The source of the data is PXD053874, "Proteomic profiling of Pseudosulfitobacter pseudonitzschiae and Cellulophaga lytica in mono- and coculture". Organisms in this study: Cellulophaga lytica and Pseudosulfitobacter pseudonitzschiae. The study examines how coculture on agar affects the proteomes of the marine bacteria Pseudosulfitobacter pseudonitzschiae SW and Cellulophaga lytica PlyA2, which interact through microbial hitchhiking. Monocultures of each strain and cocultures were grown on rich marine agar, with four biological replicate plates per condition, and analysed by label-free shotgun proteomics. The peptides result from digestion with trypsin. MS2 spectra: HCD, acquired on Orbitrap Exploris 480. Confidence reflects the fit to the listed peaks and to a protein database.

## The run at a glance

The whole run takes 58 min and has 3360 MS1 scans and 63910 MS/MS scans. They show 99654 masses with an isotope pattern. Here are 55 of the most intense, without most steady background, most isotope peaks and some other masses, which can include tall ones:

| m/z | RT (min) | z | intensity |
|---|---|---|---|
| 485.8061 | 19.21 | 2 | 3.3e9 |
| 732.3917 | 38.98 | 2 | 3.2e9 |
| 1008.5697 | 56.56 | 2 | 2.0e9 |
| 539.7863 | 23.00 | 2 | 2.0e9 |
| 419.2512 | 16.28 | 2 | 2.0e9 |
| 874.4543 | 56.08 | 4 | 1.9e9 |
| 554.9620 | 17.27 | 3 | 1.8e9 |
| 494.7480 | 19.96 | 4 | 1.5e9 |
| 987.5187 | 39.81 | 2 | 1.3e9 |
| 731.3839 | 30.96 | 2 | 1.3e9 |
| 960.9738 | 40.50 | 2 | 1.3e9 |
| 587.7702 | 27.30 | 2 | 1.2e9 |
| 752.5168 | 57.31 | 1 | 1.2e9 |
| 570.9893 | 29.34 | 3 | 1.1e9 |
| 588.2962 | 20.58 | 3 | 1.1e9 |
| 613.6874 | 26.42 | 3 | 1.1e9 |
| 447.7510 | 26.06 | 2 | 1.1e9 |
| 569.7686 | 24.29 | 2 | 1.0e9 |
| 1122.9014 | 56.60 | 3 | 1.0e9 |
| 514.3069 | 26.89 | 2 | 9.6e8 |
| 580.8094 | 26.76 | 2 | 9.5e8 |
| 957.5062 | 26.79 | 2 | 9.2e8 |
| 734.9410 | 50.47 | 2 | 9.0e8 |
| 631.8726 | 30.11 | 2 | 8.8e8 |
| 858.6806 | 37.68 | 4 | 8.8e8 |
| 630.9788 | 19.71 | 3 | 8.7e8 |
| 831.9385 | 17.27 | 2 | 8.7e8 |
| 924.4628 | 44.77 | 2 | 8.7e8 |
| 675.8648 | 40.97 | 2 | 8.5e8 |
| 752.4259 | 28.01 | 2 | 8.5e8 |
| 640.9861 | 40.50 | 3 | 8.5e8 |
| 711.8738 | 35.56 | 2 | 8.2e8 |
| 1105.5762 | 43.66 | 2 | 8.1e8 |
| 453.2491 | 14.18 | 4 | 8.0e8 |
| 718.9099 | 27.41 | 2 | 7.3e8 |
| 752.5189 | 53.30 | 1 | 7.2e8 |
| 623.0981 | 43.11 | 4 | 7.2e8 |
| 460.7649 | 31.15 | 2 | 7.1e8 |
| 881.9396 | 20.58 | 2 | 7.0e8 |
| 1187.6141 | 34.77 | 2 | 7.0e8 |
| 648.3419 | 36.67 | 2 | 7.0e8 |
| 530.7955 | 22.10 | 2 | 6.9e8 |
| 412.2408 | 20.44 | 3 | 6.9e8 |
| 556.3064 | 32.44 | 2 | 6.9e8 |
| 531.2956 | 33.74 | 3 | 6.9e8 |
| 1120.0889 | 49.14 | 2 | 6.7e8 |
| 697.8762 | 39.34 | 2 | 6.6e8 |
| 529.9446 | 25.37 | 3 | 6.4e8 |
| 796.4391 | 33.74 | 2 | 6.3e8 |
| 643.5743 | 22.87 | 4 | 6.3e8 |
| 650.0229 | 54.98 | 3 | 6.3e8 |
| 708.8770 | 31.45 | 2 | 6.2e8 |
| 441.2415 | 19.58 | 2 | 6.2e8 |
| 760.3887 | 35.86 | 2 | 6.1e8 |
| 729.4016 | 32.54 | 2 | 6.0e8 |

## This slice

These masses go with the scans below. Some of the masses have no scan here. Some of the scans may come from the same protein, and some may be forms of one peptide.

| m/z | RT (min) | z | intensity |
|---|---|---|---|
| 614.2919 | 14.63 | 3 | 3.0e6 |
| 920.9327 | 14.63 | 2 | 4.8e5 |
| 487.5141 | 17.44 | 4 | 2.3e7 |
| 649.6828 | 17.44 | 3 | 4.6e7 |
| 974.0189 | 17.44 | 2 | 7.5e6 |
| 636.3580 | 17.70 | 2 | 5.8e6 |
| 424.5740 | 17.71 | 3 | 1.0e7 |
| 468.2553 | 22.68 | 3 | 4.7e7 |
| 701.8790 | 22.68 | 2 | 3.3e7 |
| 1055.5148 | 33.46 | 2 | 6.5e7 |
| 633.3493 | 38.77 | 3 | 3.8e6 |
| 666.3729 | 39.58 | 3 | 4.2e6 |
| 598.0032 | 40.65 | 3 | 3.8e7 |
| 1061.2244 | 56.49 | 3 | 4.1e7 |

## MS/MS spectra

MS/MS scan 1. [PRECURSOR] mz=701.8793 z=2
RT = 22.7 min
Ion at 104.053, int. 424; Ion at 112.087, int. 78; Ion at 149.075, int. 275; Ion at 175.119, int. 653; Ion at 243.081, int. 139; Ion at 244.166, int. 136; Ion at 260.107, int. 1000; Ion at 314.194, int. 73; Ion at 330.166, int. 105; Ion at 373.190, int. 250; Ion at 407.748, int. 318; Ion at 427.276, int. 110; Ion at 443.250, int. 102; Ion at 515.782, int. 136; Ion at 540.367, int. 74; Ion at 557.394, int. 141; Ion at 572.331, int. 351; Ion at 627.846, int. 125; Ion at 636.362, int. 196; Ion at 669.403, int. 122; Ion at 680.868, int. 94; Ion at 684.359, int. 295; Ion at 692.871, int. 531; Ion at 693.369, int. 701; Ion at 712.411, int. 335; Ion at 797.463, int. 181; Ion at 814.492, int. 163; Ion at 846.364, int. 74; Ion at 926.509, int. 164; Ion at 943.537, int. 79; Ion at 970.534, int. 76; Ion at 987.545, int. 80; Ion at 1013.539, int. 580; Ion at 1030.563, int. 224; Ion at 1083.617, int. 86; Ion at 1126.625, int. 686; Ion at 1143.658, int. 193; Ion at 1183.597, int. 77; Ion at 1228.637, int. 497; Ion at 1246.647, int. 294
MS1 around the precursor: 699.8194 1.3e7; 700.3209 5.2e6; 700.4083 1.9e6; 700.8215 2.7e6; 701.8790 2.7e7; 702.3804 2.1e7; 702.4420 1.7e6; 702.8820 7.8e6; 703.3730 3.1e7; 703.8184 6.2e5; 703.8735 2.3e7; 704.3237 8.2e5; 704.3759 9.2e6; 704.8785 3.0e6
Possible sequences:
#1 MQLSEQEIIRR (prob. 99%)
Peaks accounted for: {"260.11": "b2", "693.37": "precursor-NH3^2+", "1126.63": "y9-NH3", "175.12": "y1", "1013.54": "y8-NH3", "692.87": "precursor-H2O^2+", "1228.64": "b10", "104.05": "imm M", "572.33": "y9^2+", "407.75": "y6^2+", "373.19": "b3", "1030.56": "y8", "636.36": "y10^2+", "1143.66": "y9", "797.46": "y6-NH3", "926.51": "y7-NH3", "814.49": "y6", "557.39": "y4", "243.08": "b2-NH3", "515.78": "y8^2+", "627.85": "y10-NH3^2+", "669.40": "y5-NH3", "427.28": "y3-NH3", "330.17": "internal-LSE", "943.54": "y7", "112.09": "imm R-NH3", "540.37": "y4-NH3", "846.36": "b7", "314.19": "y2-NH3"}

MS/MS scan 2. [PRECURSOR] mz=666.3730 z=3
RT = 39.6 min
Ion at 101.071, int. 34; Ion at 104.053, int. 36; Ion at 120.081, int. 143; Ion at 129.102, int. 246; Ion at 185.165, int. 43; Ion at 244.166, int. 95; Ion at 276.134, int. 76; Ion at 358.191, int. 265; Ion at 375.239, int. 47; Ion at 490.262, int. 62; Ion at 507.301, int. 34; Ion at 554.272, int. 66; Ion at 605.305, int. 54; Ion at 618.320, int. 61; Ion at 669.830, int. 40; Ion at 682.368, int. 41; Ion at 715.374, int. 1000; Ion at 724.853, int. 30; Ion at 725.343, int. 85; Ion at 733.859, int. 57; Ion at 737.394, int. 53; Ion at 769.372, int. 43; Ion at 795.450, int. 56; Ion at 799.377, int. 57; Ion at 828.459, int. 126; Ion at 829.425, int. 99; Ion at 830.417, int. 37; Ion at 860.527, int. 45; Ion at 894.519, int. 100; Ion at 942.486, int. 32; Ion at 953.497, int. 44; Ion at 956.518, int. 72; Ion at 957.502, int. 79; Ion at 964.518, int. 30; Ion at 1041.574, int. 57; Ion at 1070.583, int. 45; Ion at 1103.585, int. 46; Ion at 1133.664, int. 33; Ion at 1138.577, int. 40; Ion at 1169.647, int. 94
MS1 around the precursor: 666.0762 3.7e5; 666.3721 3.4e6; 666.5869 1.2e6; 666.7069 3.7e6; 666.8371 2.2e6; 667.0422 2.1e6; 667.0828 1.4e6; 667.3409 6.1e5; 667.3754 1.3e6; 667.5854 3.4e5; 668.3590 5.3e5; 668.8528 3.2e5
Possible sequences:
#1 VLKPGGWGVFQIPQDLSR (prob. 90%)
Peaks accounted for: {"715.37": "y6", "358.19": "y6^2+", "120.08": "imm F", "828.46": "y7", "894.52": "b9", "1169.65": "b11", "276.13": "internal-FQ", "956.52": "y8", "554.27": "internal-PGGWGV", "490.26": "y4", "618.32": "y5", "795.45": "b8", "375.24": "y3", "1103.59": "y9", "185.17": "a2", "101.07": "imm Q"}

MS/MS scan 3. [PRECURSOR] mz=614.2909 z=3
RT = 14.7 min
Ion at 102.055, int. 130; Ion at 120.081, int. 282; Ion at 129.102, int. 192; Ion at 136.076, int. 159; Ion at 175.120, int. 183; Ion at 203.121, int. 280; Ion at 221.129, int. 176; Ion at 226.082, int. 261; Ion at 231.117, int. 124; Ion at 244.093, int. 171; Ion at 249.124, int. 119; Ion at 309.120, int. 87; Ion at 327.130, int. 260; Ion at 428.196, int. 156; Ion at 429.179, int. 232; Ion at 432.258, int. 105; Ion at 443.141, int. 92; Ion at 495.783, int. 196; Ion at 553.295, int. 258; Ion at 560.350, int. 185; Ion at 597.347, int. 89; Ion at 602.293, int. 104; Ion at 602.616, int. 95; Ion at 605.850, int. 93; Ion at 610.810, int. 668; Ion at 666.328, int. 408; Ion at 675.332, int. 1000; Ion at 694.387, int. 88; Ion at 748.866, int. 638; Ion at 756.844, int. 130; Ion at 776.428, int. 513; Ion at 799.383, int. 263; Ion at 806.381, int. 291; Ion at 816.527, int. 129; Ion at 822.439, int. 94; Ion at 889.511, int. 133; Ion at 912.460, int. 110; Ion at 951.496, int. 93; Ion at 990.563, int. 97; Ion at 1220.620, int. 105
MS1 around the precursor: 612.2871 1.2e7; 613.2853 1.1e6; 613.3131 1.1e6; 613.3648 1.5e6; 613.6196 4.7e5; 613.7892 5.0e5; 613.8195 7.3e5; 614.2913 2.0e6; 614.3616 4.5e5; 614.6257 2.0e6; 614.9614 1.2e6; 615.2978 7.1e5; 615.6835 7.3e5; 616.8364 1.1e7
Possible sequences:
#1 ENTFEDDTITDKKER (prob. 99%)
Peaks accounted for: {"675.33": "y11^2+", "610.81": "y10^2+", "748.87": "y12^2+", "776.43": "y6", "666.33": "y11-H2O^2+", "120.08": "imm F", "799.38": "y13^2+", "226.08": "b2-H2O", "327.13": "b3-H2O", "553.30": "y9^2+", "495.78": "y8^2+", "560.35": "y4", "175.12": "y1", "221.13": "internal-TF-CO", "244.09": "b2", "889.51": "y7", "102.06": "a1", "249.12": "internal-TF", "1220.62": "y10", "432.26": "y3", "602.29": "y10-NH3^2+", "990.56": "y8"}

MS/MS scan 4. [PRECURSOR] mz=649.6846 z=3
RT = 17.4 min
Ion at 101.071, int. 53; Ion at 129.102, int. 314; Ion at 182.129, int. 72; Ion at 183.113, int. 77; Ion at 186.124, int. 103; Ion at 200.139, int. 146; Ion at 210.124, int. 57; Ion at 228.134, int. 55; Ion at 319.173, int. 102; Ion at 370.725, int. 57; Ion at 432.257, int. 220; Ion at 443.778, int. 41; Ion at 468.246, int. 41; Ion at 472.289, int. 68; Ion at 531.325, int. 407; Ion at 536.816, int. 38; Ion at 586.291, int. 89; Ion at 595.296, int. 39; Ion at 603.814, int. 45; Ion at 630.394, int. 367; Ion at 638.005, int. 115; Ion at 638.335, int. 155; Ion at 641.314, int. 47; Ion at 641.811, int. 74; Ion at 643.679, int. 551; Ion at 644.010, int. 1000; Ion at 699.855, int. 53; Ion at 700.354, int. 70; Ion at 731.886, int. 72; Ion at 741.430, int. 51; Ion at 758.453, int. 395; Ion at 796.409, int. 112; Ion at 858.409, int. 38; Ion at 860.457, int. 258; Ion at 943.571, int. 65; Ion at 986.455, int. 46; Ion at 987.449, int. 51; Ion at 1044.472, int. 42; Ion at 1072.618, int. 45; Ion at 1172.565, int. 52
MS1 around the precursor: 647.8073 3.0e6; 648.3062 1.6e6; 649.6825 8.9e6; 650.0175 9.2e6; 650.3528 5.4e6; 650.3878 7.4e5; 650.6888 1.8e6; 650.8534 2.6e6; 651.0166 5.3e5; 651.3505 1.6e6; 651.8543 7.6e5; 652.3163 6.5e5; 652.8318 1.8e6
Possible sequences:
#1 QVKENFEEGKQVVISGR (prob. 99%)
Peaks accounted for: {"644.01": "precursor-NH3^3+", "643.68": "precursor-H2O^3+", "531.33": "y5", "758.45": "y7", "630.39": "y6", "860.46": "y15^2+", "432.26": "y4", "200.14": "a2", "796.41": "y14^2+", "186.12": "internal-GK", "319.17": "y3", "586.29": "b10-H2O^2+", "731.89": "y13^2+", "700.35": "b12-NH3^2+", "472.29": "y9^2+", "943.57": "y9", "210.12": "b2-H2O", "370.73": "y7-H2O^2+", "228.13": "b2", "101.07": "a1", "699.86": "b12-H2O^2+", "1172.57": "b10-NH3", "741.43": "y7-NH3", "987.45": "b8-NH3", "986.46": "b8-H2O", "1072.62": "y10", "1044.47": "b9-NH3", "468.25": "b4-NH3", "443.78": "y8^2+", "595.30": "b10^2+", "536.82": "y10^2+", "858.41": "b7-NH3"}

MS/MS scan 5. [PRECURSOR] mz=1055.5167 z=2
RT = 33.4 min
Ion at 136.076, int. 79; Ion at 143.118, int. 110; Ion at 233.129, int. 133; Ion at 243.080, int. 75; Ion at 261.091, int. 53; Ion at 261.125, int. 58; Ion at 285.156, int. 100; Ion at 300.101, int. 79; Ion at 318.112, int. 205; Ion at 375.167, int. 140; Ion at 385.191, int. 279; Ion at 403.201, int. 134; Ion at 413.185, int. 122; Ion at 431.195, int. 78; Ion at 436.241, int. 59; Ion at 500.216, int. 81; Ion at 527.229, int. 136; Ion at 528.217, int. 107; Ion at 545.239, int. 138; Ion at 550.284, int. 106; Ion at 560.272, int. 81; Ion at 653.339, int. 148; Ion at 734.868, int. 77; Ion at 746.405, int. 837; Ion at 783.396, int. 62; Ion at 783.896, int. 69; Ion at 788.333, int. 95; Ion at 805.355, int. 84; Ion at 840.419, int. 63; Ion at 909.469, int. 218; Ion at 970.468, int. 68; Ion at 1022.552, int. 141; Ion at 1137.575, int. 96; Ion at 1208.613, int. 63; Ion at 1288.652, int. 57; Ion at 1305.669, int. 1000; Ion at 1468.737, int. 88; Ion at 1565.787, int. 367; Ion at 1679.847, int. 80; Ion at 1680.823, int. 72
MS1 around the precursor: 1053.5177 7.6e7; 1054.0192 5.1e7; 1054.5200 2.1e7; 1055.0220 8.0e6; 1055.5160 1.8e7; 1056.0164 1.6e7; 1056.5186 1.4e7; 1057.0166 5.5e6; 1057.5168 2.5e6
Possible sequences:
#1 EMGINPYPADLYPVNTTSK (prob. 99%)
Peaks accounted for: {"1305.67": "y12", "746.41": "y7", "1565.79": "y14", "909.47": "y8", "318.11": "b3", "653.34": "y12^2+", "1022.55": "y9", "375.17": "internal-NPY", "545.24": "b5", "527.23": "b5-H2O", "403.20": "a4", "233.13": "internal-PY-CO", "413.19": "b4-H2O", "528.22": "b5-NH3", "550.28": "y5", "285.16": "internal-GIN", "1137.58": "y10", "788.33": "b7-NH3", "1468.74": "y13", "805.36": "b7", "560.27": "internal-PADLY", "136.08": "imm Y", "300.10": "b3-H2O", "431.20": "b4", "734.87": "y13^2+", "243.08": "b2-H2O", "783.90": "y14^2+ iso1", "1208.61": "y11", "840.42": "y15^2+", "783.40": "y14^2+", "436.24": "y4", "261.13": "internal-PY", "1288.65": "y12-NH3", "261.09": "b2"}

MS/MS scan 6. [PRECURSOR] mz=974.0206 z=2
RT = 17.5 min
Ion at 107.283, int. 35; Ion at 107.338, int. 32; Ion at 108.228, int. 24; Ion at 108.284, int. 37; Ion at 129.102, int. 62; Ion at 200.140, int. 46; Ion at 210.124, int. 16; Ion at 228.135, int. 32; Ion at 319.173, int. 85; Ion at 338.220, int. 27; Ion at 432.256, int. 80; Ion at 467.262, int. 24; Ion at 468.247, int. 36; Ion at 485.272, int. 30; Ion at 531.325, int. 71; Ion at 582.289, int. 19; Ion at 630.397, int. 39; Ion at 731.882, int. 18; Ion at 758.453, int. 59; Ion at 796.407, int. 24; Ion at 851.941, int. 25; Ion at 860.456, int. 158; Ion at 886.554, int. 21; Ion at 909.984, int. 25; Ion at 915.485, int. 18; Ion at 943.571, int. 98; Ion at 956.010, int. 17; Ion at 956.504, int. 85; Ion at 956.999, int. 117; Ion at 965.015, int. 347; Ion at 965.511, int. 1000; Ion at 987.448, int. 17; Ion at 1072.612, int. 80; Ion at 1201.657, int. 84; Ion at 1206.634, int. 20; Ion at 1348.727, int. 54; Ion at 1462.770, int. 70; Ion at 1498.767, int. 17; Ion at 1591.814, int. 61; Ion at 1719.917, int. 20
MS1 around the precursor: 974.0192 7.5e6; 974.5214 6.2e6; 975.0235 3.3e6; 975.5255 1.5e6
Same neutral mass as scan 4, in a different charge state and at about the same time. Shared peaks include scan 4's y5, y6, y7, y9, y10, y13^2+, y14^2+ and y15^2+.
Possible sequences:
#1 QVKENFEEGKQVVISGR (prob. 99%)
Peaks accounted for: {"965.51": "precursor-NH3^2+", "965.02": "precursor-H2O^2+", "860.46": "y15^2+", "943.57": "y9", "319.17": "y3", "1201.66": "y11", "432.26": "y4", "1072.61": "y10", "531.33": "y5", "1462.77": "y13", "1591.81": "y14", "758.45": "y7", "1348.73": "y12", "200.14": "a2", "630.40": "y6", "468.25": "b4-NH3", "228.14": "b2", "485.27": "b4", "338.22": "b3-H2O", "851.94": "y15-NH3^2+", "909.98": "y16^2+", "467.26": "b4-H2O", "796.41": "y14^2+", "886.55": "y8", "1719.92": "y15", "582.29": "b5-NH3", "731.88": "y13^2+", "1498.77": "b13-NH3", "987.45": "b8-NH3", "210.12": "b2-H2O"}

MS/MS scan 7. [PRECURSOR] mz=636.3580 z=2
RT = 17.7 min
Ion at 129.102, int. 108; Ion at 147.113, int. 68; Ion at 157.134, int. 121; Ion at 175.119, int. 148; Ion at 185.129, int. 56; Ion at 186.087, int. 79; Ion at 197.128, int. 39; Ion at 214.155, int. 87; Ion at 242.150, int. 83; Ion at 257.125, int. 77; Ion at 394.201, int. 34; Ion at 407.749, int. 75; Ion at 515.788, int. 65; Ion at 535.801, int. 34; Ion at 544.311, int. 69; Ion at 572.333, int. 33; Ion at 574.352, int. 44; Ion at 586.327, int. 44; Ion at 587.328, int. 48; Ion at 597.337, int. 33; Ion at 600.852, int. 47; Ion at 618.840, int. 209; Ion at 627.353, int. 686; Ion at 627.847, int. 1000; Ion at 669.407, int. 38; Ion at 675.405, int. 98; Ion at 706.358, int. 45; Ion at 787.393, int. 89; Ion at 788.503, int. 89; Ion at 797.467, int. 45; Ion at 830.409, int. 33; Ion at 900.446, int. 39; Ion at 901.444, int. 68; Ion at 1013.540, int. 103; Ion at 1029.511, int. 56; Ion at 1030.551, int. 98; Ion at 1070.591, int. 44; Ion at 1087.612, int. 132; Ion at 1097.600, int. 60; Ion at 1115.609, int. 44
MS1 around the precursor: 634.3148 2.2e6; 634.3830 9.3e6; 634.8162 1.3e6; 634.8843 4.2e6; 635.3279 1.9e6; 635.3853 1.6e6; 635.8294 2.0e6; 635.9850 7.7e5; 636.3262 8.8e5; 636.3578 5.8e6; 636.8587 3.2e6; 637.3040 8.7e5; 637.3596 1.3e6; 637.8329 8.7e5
Against scan 1, the neutral mass is about 131.04 Da lighter. Shared peaks include that scan's y1, y6^2+, y8, y8^2+ and y9^2+. Shifted by that mass: that scan's b3 to 242.15 (b2 here), b10 to 1097.60 (b9 here).
Possible sequences:
#1 QLSEQEIIRR (prob. 90%)
Peaks accounted for: {"627.85": "precursor-NH3^2+", "627.35": "precursor-H2O^2+", "175.12": "y1", "1013.54": "y8-NH3", "1030.55": "y8", "214.16": "a2", "242.15": "b2", "407.75": "y6^2+", "515.79": "y8^2+", "1097.60": "b9", "797.47": "y6-NH3", "669.41": "y5-NH3", "572.33": "y9^2+"}

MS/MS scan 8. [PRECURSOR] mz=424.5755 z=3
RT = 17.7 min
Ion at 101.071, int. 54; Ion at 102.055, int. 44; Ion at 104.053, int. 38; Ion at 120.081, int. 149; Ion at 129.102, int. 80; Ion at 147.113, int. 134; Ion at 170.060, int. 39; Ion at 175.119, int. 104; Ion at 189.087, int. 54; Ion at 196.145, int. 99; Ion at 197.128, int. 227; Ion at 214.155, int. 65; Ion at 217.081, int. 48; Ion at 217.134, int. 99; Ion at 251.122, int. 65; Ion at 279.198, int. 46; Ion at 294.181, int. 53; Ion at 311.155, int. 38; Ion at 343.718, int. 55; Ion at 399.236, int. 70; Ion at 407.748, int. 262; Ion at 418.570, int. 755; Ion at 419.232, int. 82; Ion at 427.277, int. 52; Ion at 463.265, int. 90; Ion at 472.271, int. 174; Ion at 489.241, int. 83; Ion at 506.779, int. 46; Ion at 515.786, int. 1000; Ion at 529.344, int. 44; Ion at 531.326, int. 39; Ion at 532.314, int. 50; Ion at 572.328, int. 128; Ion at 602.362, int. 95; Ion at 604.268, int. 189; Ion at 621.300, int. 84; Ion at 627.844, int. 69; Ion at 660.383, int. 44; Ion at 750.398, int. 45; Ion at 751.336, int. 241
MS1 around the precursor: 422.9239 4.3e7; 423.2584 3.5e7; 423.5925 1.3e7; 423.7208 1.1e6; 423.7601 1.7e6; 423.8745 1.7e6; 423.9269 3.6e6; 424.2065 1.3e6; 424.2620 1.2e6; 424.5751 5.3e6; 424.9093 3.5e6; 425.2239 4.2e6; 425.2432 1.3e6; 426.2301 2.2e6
The same neutral mass as scan 7, at another charge and at about the same time. Shared peaks include that scan's y1, y6^2+, y8^2+ and y9^2+.
Possible sequences:
#1 QLSEQEIIRR (prob. 99%)
Peaks accounted for: {"515.79": "y8^2+", "418.57": "precursor-H2O^3+", "407.75": "y6^2+", "472.27": "y7^2+", "572.33": "y9^2+", "175.12": "y1", "463.27": "y7-H2O^2+", "399.24": "y6-NH3^2+", "214.16": "a2", "343.72": "y5^2+", "101.07": "a1", "189.09": "internal-SE-CO", "427.28": "y3-NH3", "217.08": "internal-SE", "279.20": "y4^2+", "506.78": "y8-H2O^2+", "102.06": "imm E"}

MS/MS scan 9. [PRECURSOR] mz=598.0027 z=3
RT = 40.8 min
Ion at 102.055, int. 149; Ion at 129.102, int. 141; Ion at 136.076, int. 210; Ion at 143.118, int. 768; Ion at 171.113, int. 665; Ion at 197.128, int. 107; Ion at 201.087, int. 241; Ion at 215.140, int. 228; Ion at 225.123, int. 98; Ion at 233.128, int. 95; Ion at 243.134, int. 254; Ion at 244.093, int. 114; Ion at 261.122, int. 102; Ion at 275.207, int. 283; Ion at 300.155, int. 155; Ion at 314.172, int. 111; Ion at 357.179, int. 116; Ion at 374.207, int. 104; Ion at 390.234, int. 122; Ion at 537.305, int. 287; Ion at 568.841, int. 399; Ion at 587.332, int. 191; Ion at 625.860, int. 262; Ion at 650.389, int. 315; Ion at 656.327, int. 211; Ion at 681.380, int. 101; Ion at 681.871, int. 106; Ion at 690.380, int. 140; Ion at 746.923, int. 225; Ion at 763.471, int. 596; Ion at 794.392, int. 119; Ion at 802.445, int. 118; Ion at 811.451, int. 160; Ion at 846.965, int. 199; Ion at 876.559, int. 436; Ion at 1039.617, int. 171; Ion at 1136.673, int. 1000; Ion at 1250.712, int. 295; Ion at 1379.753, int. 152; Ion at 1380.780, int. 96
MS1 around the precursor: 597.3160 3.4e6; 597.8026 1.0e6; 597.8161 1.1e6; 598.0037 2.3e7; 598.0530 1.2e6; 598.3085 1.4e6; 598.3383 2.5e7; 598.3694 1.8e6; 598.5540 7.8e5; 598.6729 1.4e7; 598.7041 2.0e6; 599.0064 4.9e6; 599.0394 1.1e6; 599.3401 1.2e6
Possible sequences: none found

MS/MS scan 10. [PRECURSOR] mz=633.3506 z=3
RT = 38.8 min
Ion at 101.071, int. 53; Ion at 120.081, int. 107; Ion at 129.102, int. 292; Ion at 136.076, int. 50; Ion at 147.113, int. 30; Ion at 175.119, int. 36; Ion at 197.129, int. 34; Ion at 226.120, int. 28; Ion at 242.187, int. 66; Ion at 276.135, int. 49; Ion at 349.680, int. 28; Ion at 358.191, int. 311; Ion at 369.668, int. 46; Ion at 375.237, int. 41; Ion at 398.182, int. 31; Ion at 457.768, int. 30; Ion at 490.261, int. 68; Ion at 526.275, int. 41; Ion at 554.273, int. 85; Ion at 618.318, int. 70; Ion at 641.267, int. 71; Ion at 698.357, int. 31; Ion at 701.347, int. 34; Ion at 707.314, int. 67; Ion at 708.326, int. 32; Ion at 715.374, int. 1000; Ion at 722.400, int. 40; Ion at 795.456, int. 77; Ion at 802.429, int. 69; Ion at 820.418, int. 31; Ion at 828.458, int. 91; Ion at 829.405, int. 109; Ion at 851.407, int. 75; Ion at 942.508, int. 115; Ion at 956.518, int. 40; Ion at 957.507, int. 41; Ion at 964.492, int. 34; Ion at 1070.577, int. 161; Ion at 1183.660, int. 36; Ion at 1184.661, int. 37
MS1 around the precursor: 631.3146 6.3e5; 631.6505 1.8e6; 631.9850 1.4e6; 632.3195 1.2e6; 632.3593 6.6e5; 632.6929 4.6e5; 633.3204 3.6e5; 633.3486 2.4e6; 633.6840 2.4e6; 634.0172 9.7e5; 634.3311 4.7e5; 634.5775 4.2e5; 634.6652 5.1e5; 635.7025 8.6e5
Compared with scan 2, the neutral mass is about 99.07 Da lighter. The peaks in common include that scan's y3, y4, y5, y6, y6^2+, y7 and y8. Shifted by that mass: that scan's b9 to 795.46 (b8 here), b11 to 1070.58 (b10 here).
Possible sequences:
#1 LKPGGWGVFQIPQDLSR (prob. 99%)
Peaks accounted for: {"715.37": "y6", "358.19": "y6^2+", "1070.58": "b10", "942.51": "b9", "120.08": "imm F", "828.46": "y7", "554.27": "internal-PGGWGV", "795.46": "b8", "618.32": "y5", "490.26": "y4", "242.19": "b2", "101.07": "imm Q", "276.14": "internal-FQ", "375.24": "y3", "956.52": "y8", "1184.66": "y10-H2O", "175.12": "y1", "1183.66": "b11", "398.18": "internal-PGGW", "820.42": "y15-NH3^2+", "698.36": "y6-NH3", "349.68": "y6-NH3^2+", "226.12": "internal-PQ"}

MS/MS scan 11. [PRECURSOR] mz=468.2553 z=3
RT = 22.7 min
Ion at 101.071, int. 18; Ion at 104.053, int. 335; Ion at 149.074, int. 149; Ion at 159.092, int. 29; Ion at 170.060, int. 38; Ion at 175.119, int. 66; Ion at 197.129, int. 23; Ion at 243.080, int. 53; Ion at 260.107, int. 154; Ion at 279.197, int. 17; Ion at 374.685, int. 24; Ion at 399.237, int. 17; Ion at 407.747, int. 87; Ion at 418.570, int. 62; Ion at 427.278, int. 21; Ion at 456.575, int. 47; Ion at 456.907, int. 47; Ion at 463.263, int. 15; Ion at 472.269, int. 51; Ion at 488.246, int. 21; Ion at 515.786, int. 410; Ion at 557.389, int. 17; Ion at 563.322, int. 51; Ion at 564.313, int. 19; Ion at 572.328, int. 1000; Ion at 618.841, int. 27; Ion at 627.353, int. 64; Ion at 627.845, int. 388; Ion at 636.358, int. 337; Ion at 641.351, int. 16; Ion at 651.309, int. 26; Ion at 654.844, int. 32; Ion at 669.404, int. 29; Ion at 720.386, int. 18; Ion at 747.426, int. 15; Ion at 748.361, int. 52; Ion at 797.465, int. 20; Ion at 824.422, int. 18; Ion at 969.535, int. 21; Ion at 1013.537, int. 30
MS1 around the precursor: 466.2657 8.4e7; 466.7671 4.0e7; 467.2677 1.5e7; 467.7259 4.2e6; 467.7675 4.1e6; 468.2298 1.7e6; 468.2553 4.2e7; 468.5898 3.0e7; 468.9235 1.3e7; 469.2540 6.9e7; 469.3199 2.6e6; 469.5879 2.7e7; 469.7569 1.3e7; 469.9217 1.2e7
Same neutral mass as scan 1, at another charge and at about the same time. The peaks in common include that scan's b2, y1, y4, y6^2+, y8^2+, y9^2+ and y10^2+.
Possible sequences:
#1 MQLSEQEIIRR (prob. 99%)
Peaks accounted for: {"572.33": "y9^2+", "515.79": "y8^2+", "627.85": "y10-NH3^2+", "636.36": "y10^2+", "104.05": "imm M", "260.11": "b2", "407.75": "y6^2+", "175.12": "y1", "627.35": "y10-H2O^2+", "243.08": "b2-NH3", "563.32": "y9-H2O^2+", "472.27": "y7^2+", "1013.54": "y8-NH3", "669.40": "y5-NH3", "427.28": "y3-NH3", "797.47": "y6-NH3", "101.07": "imm Q", "399.24": "y6-NH3^2+", "557.39": "y4", "279.20": "y4^2+", "463.26": "y7-H2O^2+"}

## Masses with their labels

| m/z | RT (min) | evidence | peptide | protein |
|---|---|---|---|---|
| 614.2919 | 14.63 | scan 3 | ENTFEDDTITDKKER | Methyltransferase type 11 (F0RB55) |
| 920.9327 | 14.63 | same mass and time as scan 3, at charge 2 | ENTFEDDTITDKKER | Methyltransferase type 11 (F0RB55) |
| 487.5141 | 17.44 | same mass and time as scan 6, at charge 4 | QVKENFEEGKQVVISGR | lysS |
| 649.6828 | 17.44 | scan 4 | QVKENFEEGKQVVISGR | lysS |
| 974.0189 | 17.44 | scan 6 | QVKENFEEGKQVVISGR | lysS |
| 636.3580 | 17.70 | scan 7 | QLSEQEIIRR | lysS |
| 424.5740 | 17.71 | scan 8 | QLSEQEIIRR | lysS |
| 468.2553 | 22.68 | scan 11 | MQLSEQEIIRR | lysS |
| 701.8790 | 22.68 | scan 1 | MQLSEQEIIRR | lysS |
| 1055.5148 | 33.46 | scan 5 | EMGINPYPADLYPVNTTSK | lysS |
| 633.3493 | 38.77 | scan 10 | LKPGGWGVFQIPQDLSR | Methyltransferase type 11 (F0RB55) |
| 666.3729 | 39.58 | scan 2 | VLKPGGWGVFQIPQDLSR | Methyltransferase type 11 (F0RB55) |
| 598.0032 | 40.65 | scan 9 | unlabelled | - |
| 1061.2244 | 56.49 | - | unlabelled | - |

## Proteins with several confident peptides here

- Scans 1, 4, 5, 6, 7, 8 and 11: 4 peptides of Lysine--tRNA ligase (lysS, F0RBA9). These scans cover residues 1-11 and 19-54 of its 563 residues.
- Scans 2, 3 and 10: 3 peptides of Methyltransferase type 11 (Celly_0622, F0RB55). These scans cover residues 164-196 of its 254 residues.